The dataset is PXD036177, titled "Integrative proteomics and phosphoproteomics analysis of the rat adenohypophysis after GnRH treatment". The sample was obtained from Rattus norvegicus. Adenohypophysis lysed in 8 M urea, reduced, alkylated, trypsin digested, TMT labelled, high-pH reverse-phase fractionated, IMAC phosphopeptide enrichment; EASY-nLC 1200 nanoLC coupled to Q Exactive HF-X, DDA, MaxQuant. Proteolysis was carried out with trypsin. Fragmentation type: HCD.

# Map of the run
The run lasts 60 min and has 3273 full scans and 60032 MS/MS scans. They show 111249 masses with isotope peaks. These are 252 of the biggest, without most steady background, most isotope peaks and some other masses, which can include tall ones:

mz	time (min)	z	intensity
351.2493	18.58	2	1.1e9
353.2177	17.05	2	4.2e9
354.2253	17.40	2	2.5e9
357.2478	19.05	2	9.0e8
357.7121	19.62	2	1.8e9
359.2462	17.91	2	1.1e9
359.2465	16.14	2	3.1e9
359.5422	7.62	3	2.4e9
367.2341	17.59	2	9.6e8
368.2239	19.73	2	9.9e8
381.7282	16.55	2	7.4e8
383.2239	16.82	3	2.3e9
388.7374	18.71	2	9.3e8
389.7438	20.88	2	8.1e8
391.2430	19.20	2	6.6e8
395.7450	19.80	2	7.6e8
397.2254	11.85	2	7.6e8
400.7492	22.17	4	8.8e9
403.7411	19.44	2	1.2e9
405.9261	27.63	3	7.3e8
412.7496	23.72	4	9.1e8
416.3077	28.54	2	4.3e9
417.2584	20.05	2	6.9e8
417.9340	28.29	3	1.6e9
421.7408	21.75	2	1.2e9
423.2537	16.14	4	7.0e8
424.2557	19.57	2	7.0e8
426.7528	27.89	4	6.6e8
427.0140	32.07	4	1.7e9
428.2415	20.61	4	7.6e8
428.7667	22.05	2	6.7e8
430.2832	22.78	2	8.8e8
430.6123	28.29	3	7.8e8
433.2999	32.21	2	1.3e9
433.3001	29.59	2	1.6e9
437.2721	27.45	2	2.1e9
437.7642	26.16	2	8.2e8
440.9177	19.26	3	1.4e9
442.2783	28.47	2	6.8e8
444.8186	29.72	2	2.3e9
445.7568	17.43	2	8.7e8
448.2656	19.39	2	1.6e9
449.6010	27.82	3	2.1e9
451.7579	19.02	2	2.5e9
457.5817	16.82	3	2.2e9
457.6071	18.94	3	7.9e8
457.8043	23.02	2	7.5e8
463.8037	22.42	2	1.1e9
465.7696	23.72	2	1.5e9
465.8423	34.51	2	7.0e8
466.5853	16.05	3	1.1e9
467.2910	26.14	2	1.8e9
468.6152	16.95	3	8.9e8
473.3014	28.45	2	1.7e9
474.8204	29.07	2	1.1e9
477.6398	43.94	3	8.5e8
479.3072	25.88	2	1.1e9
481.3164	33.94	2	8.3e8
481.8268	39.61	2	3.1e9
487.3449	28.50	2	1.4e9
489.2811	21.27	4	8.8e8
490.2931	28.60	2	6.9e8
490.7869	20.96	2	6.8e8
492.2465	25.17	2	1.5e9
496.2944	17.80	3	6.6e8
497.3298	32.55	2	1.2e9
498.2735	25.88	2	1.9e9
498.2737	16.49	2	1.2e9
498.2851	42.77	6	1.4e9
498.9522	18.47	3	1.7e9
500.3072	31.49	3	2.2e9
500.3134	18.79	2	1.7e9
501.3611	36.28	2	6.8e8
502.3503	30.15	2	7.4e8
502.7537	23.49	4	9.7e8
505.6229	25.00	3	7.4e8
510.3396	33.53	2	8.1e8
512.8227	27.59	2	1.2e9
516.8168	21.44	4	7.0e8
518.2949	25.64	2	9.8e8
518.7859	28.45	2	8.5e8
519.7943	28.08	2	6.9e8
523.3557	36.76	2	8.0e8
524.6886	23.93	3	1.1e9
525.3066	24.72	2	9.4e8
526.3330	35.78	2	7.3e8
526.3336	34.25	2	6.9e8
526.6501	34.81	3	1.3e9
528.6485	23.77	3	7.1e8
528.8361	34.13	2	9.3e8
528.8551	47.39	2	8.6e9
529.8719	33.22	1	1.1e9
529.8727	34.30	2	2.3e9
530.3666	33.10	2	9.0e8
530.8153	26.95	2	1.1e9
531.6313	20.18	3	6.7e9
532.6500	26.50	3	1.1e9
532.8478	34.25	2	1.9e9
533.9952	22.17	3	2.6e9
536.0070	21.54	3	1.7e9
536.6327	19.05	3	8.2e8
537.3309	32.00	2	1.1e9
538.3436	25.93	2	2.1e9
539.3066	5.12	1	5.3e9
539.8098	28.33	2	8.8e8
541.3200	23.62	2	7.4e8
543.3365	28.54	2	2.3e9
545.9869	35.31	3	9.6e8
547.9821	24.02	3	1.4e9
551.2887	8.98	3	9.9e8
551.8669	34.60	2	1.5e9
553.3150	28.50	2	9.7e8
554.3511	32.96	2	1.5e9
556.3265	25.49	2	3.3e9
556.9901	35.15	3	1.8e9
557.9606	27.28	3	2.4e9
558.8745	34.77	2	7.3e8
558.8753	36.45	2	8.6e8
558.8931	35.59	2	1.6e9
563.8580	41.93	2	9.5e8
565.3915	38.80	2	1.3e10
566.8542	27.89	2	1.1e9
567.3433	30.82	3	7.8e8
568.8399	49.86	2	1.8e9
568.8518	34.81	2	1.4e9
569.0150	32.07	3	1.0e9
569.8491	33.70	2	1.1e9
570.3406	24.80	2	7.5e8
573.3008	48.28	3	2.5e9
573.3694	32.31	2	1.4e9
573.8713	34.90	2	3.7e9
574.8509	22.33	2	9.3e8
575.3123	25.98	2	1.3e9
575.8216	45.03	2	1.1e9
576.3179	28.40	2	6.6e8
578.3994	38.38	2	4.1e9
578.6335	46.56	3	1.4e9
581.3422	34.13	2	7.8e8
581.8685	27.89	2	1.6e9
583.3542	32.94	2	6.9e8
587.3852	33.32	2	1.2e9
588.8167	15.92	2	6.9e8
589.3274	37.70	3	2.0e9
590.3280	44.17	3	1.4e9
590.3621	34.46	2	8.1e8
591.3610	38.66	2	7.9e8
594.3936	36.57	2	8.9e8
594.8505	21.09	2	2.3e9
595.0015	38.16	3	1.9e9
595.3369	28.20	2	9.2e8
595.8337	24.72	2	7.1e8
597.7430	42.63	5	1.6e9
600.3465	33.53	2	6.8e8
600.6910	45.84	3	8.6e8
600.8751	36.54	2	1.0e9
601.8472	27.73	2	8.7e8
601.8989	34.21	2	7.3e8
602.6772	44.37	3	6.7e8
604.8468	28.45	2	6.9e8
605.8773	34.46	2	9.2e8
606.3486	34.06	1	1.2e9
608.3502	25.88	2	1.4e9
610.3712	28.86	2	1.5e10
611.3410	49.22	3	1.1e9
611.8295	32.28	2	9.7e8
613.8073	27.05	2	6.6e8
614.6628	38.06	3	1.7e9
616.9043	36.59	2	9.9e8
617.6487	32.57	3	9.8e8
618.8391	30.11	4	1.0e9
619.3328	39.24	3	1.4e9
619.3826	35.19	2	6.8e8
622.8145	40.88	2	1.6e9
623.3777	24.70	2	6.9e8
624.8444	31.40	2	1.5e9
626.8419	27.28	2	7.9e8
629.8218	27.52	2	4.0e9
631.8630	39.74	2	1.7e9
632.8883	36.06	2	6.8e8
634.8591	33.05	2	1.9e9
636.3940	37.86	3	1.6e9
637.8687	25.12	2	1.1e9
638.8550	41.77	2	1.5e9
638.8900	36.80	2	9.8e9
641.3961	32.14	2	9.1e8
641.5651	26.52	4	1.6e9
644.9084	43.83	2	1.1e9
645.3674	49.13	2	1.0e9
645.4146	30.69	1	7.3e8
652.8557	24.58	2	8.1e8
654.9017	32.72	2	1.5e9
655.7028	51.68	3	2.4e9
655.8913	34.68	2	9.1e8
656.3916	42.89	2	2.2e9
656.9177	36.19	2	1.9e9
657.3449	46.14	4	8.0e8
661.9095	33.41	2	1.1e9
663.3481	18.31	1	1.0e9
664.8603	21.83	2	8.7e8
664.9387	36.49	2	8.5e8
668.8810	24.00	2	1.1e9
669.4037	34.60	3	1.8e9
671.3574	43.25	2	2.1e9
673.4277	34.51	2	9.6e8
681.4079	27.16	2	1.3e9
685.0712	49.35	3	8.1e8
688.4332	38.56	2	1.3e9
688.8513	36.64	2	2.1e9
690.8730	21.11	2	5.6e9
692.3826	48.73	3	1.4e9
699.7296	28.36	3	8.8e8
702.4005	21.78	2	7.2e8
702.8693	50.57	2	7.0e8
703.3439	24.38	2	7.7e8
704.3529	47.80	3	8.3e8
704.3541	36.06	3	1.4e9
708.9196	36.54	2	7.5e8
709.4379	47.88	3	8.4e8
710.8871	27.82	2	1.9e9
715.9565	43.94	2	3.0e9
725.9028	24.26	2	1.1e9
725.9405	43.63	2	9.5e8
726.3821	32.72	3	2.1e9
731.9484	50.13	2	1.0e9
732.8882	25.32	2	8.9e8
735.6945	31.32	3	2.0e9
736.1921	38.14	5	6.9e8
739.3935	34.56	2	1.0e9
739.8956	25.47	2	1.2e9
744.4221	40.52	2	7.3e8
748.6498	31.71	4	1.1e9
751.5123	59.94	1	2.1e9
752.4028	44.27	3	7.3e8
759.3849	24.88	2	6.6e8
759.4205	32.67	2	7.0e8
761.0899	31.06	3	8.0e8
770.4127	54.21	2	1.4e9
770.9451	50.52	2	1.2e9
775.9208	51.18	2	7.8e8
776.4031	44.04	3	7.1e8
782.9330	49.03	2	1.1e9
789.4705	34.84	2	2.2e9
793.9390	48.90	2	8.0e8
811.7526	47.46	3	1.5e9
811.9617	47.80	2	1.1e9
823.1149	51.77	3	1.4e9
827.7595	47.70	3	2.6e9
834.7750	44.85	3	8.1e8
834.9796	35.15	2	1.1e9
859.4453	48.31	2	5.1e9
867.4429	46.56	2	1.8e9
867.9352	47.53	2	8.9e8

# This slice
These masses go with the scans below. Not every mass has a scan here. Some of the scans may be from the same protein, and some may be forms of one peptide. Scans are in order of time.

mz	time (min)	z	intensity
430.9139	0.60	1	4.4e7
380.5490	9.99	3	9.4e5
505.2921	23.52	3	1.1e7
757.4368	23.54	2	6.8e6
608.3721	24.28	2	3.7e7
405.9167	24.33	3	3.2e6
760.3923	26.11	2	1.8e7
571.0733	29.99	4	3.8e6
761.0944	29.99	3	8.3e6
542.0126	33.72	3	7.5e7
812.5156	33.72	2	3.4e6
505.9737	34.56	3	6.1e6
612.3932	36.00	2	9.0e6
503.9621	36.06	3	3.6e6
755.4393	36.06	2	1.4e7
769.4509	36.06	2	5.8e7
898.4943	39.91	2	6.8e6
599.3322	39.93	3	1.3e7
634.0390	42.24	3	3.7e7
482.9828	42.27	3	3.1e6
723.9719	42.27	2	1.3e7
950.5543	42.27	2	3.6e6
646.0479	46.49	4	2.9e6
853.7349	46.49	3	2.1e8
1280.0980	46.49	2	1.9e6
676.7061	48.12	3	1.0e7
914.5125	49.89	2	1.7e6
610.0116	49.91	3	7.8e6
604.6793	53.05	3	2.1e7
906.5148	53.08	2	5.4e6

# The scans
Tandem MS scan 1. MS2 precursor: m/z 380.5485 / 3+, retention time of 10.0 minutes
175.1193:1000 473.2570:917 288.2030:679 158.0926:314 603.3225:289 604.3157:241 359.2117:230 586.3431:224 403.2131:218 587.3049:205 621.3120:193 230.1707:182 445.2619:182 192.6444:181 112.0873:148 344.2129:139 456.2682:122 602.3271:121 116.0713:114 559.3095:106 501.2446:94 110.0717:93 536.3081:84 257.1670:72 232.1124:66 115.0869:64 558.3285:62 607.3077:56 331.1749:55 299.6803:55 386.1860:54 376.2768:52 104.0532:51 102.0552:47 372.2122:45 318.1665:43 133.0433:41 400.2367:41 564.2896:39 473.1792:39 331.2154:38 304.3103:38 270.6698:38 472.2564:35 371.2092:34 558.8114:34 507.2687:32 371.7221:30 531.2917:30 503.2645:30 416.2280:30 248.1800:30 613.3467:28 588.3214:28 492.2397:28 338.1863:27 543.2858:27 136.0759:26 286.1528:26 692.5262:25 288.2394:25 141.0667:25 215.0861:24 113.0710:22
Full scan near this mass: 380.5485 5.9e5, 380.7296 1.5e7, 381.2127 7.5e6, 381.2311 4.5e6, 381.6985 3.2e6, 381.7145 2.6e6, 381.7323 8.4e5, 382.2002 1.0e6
Assigned peaks: none
Peptide call: no peptide assigned

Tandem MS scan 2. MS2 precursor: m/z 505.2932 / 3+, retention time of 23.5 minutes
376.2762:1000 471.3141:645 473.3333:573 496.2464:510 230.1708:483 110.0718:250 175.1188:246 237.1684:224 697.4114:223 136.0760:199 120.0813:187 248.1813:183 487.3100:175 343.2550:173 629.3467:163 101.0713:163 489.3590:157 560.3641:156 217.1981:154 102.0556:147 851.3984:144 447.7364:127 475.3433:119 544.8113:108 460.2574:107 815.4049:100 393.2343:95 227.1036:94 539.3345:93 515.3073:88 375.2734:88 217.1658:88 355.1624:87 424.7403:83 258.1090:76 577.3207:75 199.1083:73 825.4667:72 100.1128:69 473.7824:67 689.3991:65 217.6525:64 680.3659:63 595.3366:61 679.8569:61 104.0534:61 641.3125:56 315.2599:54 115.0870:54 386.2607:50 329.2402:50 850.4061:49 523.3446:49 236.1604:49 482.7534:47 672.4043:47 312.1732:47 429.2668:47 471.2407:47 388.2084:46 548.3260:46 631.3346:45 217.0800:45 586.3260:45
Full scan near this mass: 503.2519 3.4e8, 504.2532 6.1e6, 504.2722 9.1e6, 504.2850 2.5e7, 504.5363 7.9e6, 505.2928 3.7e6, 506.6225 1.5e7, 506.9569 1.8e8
Assigned peaks:
y1	376.2762
y2	473.3333
y2(2+)	237.1684
y3	560.3641
y4	689.3991
b1	343.2550
b2	471.3141
b4	697.4114
b5	825.4667
a1	315.2599
internal QPE	355.1624
immonium Q	101.0713
immonium E	102.0556
tag ion	230.1708
Peptide call: (tmt)-LQPEQESPK(tmt)
Posterior probability: 0.99

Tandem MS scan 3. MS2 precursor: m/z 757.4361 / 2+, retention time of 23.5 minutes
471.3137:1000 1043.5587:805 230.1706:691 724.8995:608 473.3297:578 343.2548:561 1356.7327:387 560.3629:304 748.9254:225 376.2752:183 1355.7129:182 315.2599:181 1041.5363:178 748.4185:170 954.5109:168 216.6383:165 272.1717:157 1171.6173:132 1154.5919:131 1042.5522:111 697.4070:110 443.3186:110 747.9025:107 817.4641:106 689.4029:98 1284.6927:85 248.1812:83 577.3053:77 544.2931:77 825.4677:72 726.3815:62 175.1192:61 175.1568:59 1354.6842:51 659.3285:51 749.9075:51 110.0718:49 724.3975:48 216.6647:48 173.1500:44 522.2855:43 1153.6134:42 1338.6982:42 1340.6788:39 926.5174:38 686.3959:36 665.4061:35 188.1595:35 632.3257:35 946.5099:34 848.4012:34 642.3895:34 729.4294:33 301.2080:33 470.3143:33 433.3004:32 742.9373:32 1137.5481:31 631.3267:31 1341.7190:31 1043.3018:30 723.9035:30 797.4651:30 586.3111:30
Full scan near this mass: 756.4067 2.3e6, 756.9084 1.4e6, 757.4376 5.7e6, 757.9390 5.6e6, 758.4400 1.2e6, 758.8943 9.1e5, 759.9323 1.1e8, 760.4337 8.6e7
The same neutral mass as scan 2, in a different charge state and at about the same time. Shared peaks include that scan's b1, b2, b4, b5, y1, y2, y3 and y4.
Assigned peaks:
y1	376.2752
y2	473.3297
y3	560.3629
y4	689.4029
y5	817.4641
y6	946.5099
y7	1043.5587
y7(2+)	522.2855
y8	1171.6173
y8(2+)	586.3111
b1	343.2548
b2	471.3137
b4	697.4070
b5	825.4677
b6	954.5109
b7	1041.5363
y8-H2O	1153.6134
y8-NH3	1154.5919
y8-H2O(2+)	577.3053
a1	315.2599
a2	443.3186
a6	926.5174
prec-NH3(2+)	748.9254
tag ion	230.1706
Peptide call: (tmt)-LQPEQESPK(tmt)
Posterior probability: 0.99

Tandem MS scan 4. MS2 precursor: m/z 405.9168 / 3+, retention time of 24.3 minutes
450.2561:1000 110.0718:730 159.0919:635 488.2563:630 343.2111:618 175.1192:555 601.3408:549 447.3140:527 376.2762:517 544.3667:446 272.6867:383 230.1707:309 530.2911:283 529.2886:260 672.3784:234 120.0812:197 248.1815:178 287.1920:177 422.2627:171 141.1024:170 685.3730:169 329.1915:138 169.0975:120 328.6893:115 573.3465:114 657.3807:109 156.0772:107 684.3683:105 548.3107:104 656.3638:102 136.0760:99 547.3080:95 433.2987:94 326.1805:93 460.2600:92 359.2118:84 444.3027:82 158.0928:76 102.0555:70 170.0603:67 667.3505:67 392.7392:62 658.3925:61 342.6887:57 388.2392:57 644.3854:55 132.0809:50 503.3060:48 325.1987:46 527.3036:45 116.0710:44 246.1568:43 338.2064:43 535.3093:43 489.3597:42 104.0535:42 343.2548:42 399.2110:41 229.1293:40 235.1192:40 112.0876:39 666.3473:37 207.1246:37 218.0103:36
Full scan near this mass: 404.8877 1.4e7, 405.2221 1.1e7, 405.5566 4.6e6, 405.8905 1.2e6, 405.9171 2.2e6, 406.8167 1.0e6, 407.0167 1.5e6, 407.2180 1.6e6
Assigned peaks:
y1	376.2762
y2	447.3140
y3	544.3667
y3(2+)	272.6867
b1	359.2118
b2	488.2563
b3	601.3408
b4	672.3784
a2	460.2600
a3	573.3465
a4	644.3854
immonium E	102.0555
tag ion	230.1707
Peptide call: (tmt)-EELAPAK(tmt)
Posterior probability: 0.98
Likely interfering peptide: (tmt)-GYPHWPAR, 3+, precursor 404.89. Ions: y1 175.1192, y2 246.1568, y3 343.2111, b2 450.2561, y4 529.2886, b3 547.3080, y5 666.3473, b4 684.3683

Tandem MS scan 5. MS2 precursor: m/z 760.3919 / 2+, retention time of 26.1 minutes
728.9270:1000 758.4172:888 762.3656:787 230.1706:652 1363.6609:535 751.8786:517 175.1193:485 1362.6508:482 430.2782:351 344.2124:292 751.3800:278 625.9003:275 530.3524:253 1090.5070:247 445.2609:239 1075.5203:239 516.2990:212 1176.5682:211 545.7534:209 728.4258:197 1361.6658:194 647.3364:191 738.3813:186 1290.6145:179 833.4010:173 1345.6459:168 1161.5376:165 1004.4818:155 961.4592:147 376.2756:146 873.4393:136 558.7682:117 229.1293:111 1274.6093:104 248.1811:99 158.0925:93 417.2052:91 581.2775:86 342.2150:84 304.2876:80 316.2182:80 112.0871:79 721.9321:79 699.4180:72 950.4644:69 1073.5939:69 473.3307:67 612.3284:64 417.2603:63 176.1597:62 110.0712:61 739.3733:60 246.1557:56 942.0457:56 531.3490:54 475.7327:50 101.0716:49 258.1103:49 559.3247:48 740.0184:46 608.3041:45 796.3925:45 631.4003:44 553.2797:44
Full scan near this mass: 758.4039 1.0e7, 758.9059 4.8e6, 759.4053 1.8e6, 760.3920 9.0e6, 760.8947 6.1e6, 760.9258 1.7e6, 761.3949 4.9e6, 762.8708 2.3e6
Assigned peaks:
y1	175.1193
y2	246.1557
y4	430.2782
y5	559.3247
y7	758.4172
y8	873.4393
y9	1004.4818
y10	1075.5203
y11	1176.5682
b1	344.2124
b2	445.2609
b3	516.2990
b4	647.3364
b5	762.3656
b6	833.4010
b7	961.4592
b8	1090.5070
b9	1161.5376
b10	1274.6093
b11	1345.6459
y1-NH3	158.0925
y2-NH3	229.1293
y3-NH3	342.2150
a1	316.2182
a2	417.2603
prec-H2O(2+)	751.3800
prec-NH3(2+)	751.8786
internal QE	258.1103
immonium Q	101.0716
immonium R-NH3	112.0871
tag ion	230.1706
Peptide call: (tmt)-NTAMDAQEALAR
Posterior probability: 0.99

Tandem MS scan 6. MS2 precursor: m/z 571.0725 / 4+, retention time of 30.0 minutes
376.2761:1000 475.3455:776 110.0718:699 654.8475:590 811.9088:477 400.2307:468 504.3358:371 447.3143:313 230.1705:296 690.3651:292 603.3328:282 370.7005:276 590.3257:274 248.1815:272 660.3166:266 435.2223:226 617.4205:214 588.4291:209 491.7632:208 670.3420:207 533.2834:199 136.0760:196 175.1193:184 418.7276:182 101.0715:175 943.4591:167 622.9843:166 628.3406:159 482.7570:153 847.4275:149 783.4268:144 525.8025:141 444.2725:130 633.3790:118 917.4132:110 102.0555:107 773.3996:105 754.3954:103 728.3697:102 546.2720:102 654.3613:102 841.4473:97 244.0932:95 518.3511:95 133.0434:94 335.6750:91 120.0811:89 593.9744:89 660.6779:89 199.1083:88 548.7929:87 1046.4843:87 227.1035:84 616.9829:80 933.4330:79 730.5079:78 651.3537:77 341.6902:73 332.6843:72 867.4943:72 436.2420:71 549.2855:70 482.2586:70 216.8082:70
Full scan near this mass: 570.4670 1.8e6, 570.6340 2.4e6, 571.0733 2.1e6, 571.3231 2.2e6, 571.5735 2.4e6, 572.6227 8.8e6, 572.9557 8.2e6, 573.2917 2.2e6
Assigned peaks:
y1	376.2761
y2	475.3455
y3	588.4291
b4(2+)	444.2725
b5(2+)	525.8025
b6(2+)	590.3257
b7(2+)	654.8475
b8(2+)	690.3651
b9(2+)	754.3954
b10(2+)	811.9088
b11(2+)	847.4275
immonium Q	101.0715
immonium E	102.0555
immonium Y	136.0760
tag ion	230.1705
Peptide call: (tmt)-NK(tmt)GEYEEAQDAIVK(tmt)
Posterior probability: 0.99

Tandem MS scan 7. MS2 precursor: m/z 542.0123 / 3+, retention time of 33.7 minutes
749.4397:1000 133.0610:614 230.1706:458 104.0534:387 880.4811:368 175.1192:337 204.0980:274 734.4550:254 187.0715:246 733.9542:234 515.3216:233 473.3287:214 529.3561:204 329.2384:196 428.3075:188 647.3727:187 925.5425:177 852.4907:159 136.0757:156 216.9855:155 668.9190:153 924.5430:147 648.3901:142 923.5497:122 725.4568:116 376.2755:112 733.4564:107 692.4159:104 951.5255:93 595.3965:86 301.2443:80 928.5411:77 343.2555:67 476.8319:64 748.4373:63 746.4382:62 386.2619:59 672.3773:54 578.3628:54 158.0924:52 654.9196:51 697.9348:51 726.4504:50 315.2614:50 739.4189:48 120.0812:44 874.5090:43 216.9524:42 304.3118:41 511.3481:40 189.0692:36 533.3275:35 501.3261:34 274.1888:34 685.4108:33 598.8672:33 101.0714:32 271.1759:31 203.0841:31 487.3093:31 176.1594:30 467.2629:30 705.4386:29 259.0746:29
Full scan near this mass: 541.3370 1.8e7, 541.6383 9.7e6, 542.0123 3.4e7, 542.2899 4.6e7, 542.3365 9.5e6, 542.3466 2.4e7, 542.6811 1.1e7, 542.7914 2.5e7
Assigned peaks:
y1	175.1192
y5	595.3965
y6(2+)	476.8319
y8(2+)	598.8672
y9(2+)	648.3901
b1	329.2384
b2	428.3075
b4	672.3773
b5(2+)	515.3216
b8(2+)	668.9190
b9(2+)	725.4568
y1-NH3	158.0924
y2-NH3	271.1759
y5-NH3	578.3628
a1	301.2443
tag ion	230.1706
Peptide call: (tmt)-VVDEK(tmt)PPIIR
Posterior probability: 0.99

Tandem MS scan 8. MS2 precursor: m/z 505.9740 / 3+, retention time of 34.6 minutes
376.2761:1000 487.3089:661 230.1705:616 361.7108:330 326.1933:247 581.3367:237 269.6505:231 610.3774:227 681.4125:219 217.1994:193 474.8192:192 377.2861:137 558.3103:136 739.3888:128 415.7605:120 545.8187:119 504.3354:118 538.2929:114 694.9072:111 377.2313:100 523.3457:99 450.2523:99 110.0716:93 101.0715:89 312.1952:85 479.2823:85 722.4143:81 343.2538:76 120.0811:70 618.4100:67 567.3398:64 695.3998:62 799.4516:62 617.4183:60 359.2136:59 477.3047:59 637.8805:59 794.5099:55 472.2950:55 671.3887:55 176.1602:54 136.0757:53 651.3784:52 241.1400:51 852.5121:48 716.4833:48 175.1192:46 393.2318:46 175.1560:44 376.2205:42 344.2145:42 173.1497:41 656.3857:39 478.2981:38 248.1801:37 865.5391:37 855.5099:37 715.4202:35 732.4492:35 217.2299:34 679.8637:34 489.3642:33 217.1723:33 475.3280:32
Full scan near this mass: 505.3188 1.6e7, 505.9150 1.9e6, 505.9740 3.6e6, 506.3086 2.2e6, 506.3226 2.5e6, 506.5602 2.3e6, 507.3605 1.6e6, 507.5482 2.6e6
Assigned peaks:
y1	376.2761
y2	523.3457
y3	610.3774
y4	681.4125
y6	865.5391
b1	344.2145
b2(2+)	241.1400
b3	538.2929
b3(2+)	269.6505
b4	651.3784
b4(2+)	326.1933
b5	722.4143
b5(2+)	361.7108
immonium H	110.0716
immonium F	120.0811
tag ion	230.1705
Peptide call: (tmt)-NHGLALASFK(tmt)
Posterior probability: 0.99

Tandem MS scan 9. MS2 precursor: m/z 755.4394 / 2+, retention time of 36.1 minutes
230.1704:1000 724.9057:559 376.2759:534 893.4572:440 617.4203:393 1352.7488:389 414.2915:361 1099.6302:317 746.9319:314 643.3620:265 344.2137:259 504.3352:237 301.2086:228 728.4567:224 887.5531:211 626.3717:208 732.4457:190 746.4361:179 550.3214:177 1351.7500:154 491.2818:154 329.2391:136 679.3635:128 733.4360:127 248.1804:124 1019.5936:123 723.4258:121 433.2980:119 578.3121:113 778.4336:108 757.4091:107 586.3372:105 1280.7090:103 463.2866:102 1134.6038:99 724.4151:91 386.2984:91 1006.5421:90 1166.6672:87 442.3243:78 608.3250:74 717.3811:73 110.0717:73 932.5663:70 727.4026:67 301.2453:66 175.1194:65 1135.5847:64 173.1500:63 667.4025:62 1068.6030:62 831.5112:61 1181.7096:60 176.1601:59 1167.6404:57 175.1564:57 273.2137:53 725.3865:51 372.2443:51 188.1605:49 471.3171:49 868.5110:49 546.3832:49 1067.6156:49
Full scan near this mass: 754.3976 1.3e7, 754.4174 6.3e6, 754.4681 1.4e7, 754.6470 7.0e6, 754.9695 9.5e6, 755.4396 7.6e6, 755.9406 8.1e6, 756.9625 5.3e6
Assigned peaks:
y1	376.2759
y2	504.3352
y3	617.4203
y4	732.4457
y5	831.5112
y6	932.5663
y7	1019.5936
y8	1166.6672
b1	344.2137
b2	491.2818
b3	578.3121
b4	679.3635
b5	778.4336
b6	893.4572
b7	1006.5421
b8	1134.6038
a2	463.2866
a3	550.3214
prec-H2O(2+)	746.4361
prec-NH3(2+)	746.9319
tag ion	230.1704
Peptide call: (tmt)-NFSTVDIQK(tmt)
Posterior probability: 0.99

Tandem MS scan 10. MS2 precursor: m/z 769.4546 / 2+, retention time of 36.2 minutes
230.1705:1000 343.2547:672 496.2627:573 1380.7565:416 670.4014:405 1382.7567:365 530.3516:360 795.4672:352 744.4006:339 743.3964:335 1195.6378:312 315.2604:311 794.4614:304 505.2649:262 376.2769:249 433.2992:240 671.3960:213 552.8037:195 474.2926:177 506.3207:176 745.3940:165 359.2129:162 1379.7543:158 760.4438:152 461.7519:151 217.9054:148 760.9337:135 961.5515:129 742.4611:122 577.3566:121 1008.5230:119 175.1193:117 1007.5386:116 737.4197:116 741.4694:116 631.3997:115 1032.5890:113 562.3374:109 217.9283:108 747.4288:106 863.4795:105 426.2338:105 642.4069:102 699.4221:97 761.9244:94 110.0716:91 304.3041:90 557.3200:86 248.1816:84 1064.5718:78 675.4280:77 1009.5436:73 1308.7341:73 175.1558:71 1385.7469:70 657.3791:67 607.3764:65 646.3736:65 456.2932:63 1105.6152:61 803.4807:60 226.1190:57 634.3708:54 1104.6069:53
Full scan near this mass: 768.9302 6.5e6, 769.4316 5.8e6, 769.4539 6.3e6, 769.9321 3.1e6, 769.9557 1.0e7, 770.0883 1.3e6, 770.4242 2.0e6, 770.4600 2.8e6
Assigned peaks:
y1	376.2769
y2	433.2992
y3	562.3374
y4	675.4280
y6	803.4807
y8	961.5515
y9	1032.5890
y10	1195.6378
b1	343.2547
b2	506.3207
b3	577.3566
b4	634.3708
b7	863.4795
b9	1105.6152
a1	315.2604
prec-H2O(2+)	760.4438
prec-NH3(2+)	760.9337
tag ion	230.1705
Peptide call: (tmt)-IYAGTGALEGK(tmt)
Posterior probability: 0.99

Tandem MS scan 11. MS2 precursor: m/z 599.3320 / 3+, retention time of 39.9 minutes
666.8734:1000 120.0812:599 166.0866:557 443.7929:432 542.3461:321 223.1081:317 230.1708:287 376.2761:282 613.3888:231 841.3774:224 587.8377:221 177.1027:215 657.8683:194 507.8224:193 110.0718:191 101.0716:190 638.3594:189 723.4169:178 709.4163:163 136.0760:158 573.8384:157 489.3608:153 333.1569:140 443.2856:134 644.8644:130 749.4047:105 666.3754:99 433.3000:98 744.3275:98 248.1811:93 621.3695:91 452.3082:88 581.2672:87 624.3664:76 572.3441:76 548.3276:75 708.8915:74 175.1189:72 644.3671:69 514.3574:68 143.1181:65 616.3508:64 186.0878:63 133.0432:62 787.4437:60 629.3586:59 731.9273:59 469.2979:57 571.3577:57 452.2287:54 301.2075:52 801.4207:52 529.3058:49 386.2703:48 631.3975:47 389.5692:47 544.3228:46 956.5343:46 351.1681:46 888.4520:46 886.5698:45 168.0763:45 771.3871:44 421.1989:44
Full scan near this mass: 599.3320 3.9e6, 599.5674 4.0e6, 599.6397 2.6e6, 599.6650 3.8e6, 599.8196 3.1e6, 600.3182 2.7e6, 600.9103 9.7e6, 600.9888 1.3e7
Assigned peaks:
y1	166.0866
y2	223.1081
y3	351.1681
b4	886.5698
b4(2+)	443.7929
b5(2+)	507.8224
b6(2+)	587.8377
b7(2+)	638.3594
b8(2+)	666.8734
b9(2+)	723.4169
b10(2+)	787.4437
y3-H2O	333.1569
b7-H2O(2+)	629.3586
b8-H2O(2+)	657.8683
internal QG	186.0878
immonium Q	101.0716
immonium F	120.0812
immonium C(cam)	133.0432
tag ion	230.1708
Peptide call: (tmt)-K(tmt)LADQC(cam)TGLQGF
Posterior probability: 0.99

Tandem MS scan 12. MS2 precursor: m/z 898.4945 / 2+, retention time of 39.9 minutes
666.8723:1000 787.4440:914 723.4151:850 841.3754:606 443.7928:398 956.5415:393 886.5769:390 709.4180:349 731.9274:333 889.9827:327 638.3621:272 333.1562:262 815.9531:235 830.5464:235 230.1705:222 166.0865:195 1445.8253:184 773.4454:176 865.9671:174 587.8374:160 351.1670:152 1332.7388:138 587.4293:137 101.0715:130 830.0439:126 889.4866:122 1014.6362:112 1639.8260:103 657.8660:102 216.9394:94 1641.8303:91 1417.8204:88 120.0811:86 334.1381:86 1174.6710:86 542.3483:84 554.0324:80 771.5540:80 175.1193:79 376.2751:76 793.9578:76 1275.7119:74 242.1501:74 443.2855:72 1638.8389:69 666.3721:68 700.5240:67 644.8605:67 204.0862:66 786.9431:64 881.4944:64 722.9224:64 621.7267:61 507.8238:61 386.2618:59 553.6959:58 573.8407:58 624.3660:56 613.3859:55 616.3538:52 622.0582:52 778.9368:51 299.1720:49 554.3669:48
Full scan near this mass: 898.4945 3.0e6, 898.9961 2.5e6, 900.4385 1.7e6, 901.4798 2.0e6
Same neutral mass as scan 11, in a different charge state and at about the same time. The peaks in common include scan 11's b4, b6(2+), b7(2+), b8(2+), b9(2+), b10(2+), y1 and y3.
Assigned peaks:
y1	166.0865
y3	351.1670
b1	587.4293
b3	771.5540
b4	886.5769
b5	1014.6362
b6	1174.6710
b6(2+)	587.8374
b7	1275.7119
b7(2+)	638.3621
b8	1332.7388
b8(2+)	666.8723
b9	1445.8253
b9(2+)	723.4151
b10(2+)	787.4440
b11(2+)	815.9531
y3-H2O	333.1562
y3-NH3	334.1381
b8-H2O(2+)	657.8660
b10-NH3(2+)	778.9368
a9	1417.8204
prec-H2O(2+)	889.4866
prec-NH3(2+)	889.9827
internal LQ	242.1501
internal GLQ	299.1720
immonium Q	101.0715
immonium F	120.0811
tag ion	230.1705
Peptide call: (tmt)-K(tmt)LADQC(cam)TGLQGF
Posterior probability: 0.99

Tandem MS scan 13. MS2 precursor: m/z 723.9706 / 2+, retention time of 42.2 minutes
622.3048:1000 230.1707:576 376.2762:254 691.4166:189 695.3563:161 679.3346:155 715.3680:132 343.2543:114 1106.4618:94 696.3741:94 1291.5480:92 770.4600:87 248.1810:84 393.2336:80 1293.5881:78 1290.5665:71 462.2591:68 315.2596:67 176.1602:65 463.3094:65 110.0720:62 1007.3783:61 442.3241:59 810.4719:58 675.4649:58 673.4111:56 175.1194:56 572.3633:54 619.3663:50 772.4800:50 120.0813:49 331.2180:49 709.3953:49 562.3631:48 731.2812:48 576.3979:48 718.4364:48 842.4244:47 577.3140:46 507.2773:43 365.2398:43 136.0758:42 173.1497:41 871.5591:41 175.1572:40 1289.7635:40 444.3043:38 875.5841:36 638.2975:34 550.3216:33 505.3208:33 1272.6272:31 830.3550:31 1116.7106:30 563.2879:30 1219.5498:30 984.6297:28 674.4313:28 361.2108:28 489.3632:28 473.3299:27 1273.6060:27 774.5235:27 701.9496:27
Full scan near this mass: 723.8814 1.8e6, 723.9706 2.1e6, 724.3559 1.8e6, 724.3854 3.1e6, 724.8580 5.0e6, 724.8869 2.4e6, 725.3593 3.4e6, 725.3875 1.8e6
Assigned peaks:
y1	376.2762
y2	463.3094
y3	576.3979
y4	675.4649
y5	774.5235
y6	875.5841
y8	1116.7106
b1	331.2180
b2	444.3043
b3	572.3633
b4	673.4111
b5	772.4800
b6	871.5591
b7	984.6297
tag ion	230.1707
Peptide call: (tmt)-TLQTVVLSK(tmt)
Posterior probability: 0.99

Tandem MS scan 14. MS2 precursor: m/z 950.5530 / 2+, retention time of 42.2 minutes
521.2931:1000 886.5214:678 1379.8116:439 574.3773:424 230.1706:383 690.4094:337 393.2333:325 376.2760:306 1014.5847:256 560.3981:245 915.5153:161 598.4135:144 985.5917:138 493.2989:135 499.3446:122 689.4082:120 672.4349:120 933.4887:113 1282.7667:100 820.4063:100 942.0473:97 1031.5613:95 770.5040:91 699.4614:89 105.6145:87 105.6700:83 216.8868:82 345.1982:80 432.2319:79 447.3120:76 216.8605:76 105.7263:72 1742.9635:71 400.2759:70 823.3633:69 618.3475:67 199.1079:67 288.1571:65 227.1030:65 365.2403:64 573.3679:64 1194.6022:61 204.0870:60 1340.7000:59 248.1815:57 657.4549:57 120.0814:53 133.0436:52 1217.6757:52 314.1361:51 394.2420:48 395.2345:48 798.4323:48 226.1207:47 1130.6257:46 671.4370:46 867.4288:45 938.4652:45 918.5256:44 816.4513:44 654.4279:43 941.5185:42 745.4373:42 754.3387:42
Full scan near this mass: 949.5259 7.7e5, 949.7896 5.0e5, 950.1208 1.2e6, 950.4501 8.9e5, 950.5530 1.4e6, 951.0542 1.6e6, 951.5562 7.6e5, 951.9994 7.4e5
Assigned peaks:
y1	376.2760
y2	447.3120
y3	560.3981
y7	886.5214
y8	985.5917
y8(2+)	493.2989
y11	1282.7667
y12	1379.8116
y12(2+)	690.4094
b1	393.2333
b2	521.2931
b3	618.3475
b5	816.4513
b6	915.5153
b7	1014.5847
b11	1340.7000
y13-H2O(2+)	745.4373
b5-H2O	798.4323
a1	365.2403
prec-NH3(2+)	942.0473
internal PT	199.1079
internal QP	226.1207
tag ion	230.1706
Peptide call: (tmt)-YQPPTVVPGGDLAK(tmt)
Posterior probability: 0.99

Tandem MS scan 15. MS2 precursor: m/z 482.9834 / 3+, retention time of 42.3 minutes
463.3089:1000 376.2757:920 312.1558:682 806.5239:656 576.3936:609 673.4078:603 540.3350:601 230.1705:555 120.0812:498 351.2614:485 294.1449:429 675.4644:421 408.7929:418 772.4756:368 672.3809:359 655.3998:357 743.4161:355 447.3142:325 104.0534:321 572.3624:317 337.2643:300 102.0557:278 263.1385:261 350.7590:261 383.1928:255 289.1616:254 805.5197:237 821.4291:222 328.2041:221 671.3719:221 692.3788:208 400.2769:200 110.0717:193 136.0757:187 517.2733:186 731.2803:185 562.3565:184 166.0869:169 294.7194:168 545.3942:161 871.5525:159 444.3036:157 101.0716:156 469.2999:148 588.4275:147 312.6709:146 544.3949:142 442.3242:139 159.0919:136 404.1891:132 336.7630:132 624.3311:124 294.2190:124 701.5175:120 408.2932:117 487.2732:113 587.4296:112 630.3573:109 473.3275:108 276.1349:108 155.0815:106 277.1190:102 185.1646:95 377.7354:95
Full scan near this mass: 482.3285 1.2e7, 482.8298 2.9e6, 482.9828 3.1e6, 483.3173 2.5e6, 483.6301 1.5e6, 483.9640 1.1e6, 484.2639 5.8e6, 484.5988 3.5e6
Same neutral mass as scan 13, at another charge and at about the same time. Recurring here: scan 13's b3, b4, b5, b6, y1, y2, y3 and y4.
Assigned peaks:
y1	376.2757
y2	463.3089
y3	576.3936
y4	675.4644
b2	444.3036
b3	572.3624
b4	673.4078
b5	772.4756
b6	871.5525
b4-H2O	655.3998
immonium Q	101.0716
tag ion	230.1705
Peptide call: (tmt)-TLQTVVLSK(tmt)
Posterior probability: 0.99

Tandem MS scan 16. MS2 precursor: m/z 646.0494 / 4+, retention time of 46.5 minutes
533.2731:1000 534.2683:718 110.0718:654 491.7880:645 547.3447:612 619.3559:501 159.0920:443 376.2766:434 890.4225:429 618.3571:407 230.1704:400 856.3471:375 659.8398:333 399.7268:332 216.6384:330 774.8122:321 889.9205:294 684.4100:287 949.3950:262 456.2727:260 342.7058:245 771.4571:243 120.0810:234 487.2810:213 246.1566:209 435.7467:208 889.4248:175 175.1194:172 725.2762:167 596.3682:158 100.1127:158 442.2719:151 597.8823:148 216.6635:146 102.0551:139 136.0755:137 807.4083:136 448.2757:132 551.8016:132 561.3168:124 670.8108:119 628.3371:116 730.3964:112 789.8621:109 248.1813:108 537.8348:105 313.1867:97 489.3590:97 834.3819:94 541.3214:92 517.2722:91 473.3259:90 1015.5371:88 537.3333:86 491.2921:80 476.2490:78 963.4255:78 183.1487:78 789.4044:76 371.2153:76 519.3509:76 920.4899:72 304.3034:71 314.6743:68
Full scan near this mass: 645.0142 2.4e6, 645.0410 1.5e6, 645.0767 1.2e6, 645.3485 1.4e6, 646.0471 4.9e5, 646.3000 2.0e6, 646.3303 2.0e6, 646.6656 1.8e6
Assigned peaks:
y1	175.1194
y2	246.1566
y13(2+)	725.2762
y14(2+)	774.8122
y15(2+)	856.3471
y16(2+)	949.3950
b2	448.2757
b3	547.3447
b4	684.4100
b4(2+)	342.7058
b5(2+)	435.7467
b6(2+)	517.2722
b9(2+)	659.8398
b6-H2O	1015.5371
a3	519.3509
immonium E	102.0551
immonium H	110.0718
immonium F	120.0810
immonium Y	136.0755
immonium W	159.0920
tag ion	230.1704
Peptide call: (tmt)-AFVHWYVGEGMEEGEFSEAR with a sodium ion in place of a proton (+21.982 Da) (unlocalised)
Posterior probability: 0.40

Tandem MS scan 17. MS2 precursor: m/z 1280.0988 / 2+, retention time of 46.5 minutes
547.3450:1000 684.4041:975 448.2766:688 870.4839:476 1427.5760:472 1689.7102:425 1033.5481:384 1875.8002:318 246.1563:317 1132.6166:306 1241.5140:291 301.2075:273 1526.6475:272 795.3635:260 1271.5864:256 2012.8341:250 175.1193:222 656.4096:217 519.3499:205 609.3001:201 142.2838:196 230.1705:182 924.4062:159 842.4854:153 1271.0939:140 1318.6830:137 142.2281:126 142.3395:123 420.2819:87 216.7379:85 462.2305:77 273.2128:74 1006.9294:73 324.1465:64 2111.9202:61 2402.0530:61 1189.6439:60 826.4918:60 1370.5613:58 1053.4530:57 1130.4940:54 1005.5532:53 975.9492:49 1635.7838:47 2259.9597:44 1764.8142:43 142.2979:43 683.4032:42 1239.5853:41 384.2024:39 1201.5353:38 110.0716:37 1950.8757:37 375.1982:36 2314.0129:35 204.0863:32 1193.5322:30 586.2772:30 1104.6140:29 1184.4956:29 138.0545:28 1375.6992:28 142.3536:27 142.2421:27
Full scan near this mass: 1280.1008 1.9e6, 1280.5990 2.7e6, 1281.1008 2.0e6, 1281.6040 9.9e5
Assigned peaks:
y1	175.1193
y2	246.1563
y3	375.1982
y4	462.2305
y5	609.3001
y7	795.3635
y8	924.4062
y9	1053.4530
y10	1184.4956
y11	1241.5140
y12	1370.5613
y13	1427.5760
y14	1526.6475
y15	1689.7102
y16	1875.8002
y17	2012.8341
y17(2+)	1006.9294
y18	2111.9202
b1	301.2075
b2	448.2766
b3	547.3450
b4	684.4041
b5	870.4839
b6	1033.5481
b7	1132.6166
b8	1189.6439
b9	1318.6830
b10	1375.6992
b12	1635.7838
b13	1764.8142
b15	1950.8757
b15(2+)	975.9492
a1	273.2128
a2	420.2819
a3	519.3499
a4	656.4096
a5	842.4854
a6	1005.5532
a7	1104.6140
prec-H2O(2+)	1271.0939
prec-NH3(2+)	1271.5864
internal HW	324.1465
internal FVH	384.2024
internal VHWY	586.2772
immonium H	110.0716
tag ion	230.1705
Peptide call: (tmt)-AFVHWYVGEGMEEGEFSEAR
Posterior probability: 0.99

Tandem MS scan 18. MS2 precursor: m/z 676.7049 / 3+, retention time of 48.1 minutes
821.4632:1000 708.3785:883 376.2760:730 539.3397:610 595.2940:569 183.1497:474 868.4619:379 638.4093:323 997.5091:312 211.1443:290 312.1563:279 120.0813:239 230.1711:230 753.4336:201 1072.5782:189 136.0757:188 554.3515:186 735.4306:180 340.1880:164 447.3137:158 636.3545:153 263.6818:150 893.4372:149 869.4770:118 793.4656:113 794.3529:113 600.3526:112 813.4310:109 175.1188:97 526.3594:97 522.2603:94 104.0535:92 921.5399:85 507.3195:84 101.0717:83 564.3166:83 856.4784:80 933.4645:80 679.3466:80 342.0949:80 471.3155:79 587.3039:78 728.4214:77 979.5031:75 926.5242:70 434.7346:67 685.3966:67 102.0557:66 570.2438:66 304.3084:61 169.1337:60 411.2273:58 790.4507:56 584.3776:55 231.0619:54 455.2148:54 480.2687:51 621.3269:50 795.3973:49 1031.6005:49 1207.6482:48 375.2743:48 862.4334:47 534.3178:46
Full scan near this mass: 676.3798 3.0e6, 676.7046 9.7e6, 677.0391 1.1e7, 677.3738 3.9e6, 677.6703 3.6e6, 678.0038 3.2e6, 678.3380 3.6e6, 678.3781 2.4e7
Assigned peaks: none
Peptide call: no reliable match

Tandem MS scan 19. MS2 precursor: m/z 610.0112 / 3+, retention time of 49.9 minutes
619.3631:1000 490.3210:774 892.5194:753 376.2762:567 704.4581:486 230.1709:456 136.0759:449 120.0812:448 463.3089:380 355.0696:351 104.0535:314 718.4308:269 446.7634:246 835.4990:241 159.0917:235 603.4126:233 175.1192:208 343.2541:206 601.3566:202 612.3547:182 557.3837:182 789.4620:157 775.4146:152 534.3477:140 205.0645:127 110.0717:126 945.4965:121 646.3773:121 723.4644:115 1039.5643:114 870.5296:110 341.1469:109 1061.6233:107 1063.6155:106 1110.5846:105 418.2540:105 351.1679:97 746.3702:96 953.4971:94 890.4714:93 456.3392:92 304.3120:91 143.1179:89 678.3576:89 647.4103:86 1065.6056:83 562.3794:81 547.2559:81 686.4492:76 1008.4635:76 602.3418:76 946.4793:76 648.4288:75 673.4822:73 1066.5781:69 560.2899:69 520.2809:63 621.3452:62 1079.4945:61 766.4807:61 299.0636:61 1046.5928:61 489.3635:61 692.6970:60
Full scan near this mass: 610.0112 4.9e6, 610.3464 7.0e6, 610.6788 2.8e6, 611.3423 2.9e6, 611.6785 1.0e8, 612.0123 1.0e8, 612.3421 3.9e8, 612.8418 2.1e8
Assigned peaks:
y1	376.2762
y2	490.3210
y3	619.3631
y4	718.4308
y5	789.4620
b1	343.2541
b2	456.3392
b3	557.3837
b4	704.4581
b5	835.4990
b6	892.5194
b7	1039.5643
b8	1110.5846
y3-H2O	601.3566
y3-NH3	602.3418
b4-H2O	686.4492
b8-CH4SO	1046.5928
internal GM(ox)	205.0645
immonium M	104.0535
immonium F	120.0812
tag ion	230.1709
Peptide call: (tmt)-LLTFMGM(ox)AVENK(tmt)
Posterior probability: 0.99

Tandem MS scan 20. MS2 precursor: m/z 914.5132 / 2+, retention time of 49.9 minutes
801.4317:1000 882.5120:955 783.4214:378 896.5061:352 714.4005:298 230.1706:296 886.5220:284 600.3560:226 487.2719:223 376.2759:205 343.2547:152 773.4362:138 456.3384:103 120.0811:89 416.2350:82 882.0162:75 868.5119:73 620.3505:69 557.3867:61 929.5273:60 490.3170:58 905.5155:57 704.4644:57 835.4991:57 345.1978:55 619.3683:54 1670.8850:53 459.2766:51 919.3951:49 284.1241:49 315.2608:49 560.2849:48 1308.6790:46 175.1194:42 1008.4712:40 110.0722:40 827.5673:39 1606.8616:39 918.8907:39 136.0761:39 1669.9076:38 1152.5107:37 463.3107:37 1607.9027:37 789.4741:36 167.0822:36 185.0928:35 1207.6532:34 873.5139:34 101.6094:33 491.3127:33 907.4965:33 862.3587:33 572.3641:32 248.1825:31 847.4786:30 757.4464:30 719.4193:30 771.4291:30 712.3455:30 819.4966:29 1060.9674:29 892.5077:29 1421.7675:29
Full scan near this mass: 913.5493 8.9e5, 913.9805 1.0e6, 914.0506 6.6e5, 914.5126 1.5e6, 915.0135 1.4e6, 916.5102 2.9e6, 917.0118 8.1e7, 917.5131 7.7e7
Same neutral mass as scan 19, in a different charge state and at about the same time. The peaks in common include scan 19's b3, b4, b5, b6, y1, y2, y3 and y5.
Assigned peaks:
y1	376.2759
y2	490.3170
y3	619.3683
y5	789.4741
b1	343.2547
b2	456.3384
b3	557.3867
b4	704.4644
b5	835.4991
b6	892.5077
y7-CH4SO	929.5273
y10-CH4SO	1308.6790
y11-CH4SO	1421.7675
a1	315.2608
prec-CH4SO(2+)	882.5120
prec-H2O(2+)	905.5155
immonium F	120.0811
tag ion	230.1706
Peptide call: (tmt)-LLTFMGM(ox)AVENK(tmt)
Posterior probability: 0.90

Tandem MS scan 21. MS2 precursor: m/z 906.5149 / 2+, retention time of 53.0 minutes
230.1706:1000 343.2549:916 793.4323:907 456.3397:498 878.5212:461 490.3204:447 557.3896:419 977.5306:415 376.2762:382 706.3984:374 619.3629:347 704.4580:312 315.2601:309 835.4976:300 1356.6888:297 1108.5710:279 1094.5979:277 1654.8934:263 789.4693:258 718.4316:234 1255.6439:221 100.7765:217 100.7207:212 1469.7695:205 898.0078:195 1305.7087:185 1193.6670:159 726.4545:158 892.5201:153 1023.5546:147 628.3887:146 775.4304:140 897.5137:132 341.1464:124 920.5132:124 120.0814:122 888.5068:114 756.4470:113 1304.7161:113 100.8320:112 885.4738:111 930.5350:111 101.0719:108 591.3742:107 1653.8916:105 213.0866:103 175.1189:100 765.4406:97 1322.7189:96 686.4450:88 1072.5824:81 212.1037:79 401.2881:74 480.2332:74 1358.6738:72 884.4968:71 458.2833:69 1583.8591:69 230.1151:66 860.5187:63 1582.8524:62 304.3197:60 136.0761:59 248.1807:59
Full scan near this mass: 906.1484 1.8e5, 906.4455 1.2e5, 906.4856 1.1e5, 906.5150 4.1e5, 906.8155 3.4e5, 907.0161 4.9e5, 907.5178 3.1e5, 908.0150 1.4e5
Relative to scan 19, the neutral mass is about 16.00 Da lighter. Recurring here: that scan's b4, b5, b6, y1, y2, y3, y4 and y5. Moved by the same mass: that scan's b7 to 1023.5546, b8 to 1094.5979.
Assigned peaks:
y1	376.2762
y2	490.3204
y3	619.3629
y4	718.4316
y5	789.4693
y6	920.5132
y7	977.5306
y8	1108.5710
y9	1255.6439
y10	1356.6888
y11	1469.7695
b1	343.2549
b2	456.3397
b3	557.3896
b4	704.4580
b5	835.4976
b6	892.5201
b7	1023.5546
b8	1094.5979
b9	1193.6670
b10	1322.7189
b4-H2O	686.4450
a1	315.2601
prec-H2O(2+)	897.5137
prec-NH3(2+)	898.0078
immonium F	120.0814
tag ion	230.1706
Peptide call: (tmt)-LLTFMGMAVENK(tmt)
Posterior probability: 0.99

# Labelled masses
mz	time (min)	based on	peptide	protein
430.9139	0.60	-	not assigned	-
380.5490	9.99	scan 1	not assigned	-
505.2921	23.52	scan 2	(tmt)-LQPEQESPK(tmt)	Acin1
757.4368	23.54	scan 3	(tmt)-LQPEQESPK(tmt)	Acin1
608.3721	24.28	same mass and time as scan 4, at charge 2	(tmt)-EELAPAK(tmt)	Acin1
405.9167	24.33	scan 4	(tmt)-EELAPAK(tmt)	Acin1
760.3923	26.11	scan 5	(tmt)-NTAMDAQEALAR	Rsrc2
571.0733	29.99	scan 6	(tmt)-NK(tmt)GEYEEAQDAIVK(tmt)	Msh2
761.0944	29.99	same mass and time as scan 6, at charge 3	(tmt)-NK(tmt)GEYEEAQDAIVK(tmt)	Msh2
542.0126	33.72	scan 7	(tmt)-VVDEK(tmt)PPIIR	Acin1
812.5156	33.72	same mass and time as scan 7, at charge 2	(tmt)-VVDEK(tmt)PPIIR	Acin1
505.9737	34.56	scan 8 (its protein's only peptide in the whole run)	(tmt)-NHGLALASFK(tmt)	Tsen34 (rests on one peptide)
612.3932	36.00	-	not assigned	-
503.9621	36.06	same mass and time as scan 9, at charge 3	(tmt)-NFSTVDIQK(tmt)	Msh2
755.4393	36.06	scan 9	(tmt)-NFSTVDIQK(tmt)	Msh2
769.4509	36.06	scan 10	(tmt)-IYAGTGALEGK(tmt)	Synj1
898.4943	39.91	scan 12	(tmt)-K(tmt)LADQC(cam)TGLQGF	Tuba1a (or a close relative)
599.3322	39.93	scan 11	(tmt)-K(tmt)LADQC(cam)TGLQGF	Tuba1a (or a close relative)
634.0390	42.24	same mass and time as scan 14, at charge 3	(tmt)-YQPPTVVPGGDLAK(tmt)	Tuba1a (or a close relative)
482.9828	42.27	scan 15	(tmt)-TLQTVVLSK(tmt)	Msh2
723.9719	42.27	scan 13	(tmt)-TLQTVVLSK(tmt)	Msh2
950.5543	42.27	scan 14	(tmt)-YQPPTVVPGGDLAK(tmt)	Tuba1a (or a close relative)
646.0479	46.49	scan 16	(tmt)-AFVHWYVGEGMEEGEFSEAR, carrying a sodium ion in place of a proton (+21.982 Da) at an undetermined site (only a guess)	Tuba1a (or a close relative), if the peptide is right
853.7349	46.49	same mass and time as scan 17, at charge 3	(tmt)-AFVHWYVGEGMEEGEFSEAR	Tuba1a (or a close relative)
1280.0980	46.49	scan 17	(tmt)-AFVHWYVGEGMEEGEFSEAR	Tuba1a (or a close relative)
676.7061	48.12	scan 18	not assigned	-
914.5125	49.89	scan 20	(tmt)-LLTFMGM(ox)AVENK(tmt)	Eif3m
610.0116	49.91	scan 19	(tmt)-LLTFMGM(ox)AVENK(tmt)	Eif3m
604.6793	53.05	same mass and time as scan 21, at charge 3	(tmt)-LLTFMGMAVENK(tmt)	Eif3m
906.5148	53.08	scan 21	(tmt)-LLTFMGMAVENK(tmt)	Eif3m

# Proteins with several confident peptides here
- Scans 2, 3, 4 and 7: 3 peptides of Apoptotic chromatin condensation inducer in the nucleus (Acin1, E9PST5). These scans cover residues 320-329, 535-541 and 724-732 of its 1339 residues.
- Scans 6, 9, 13 and 15: 3 peptides of DNA mismatch repair protein Msh2 (Msh2, P54275). These scans cover residues 74-82, 538-546 and 566-579 of its 933 residues.
- Scans 11, 12, 14 and 17: 3 peptides of Tubulin alpha-1A chain (Tuba1a, P68370). These scans cover residues 124-135, 357-370 and 403-422 of its 451 residues. Each could also come from a close relative. Scan 16 may belong here too.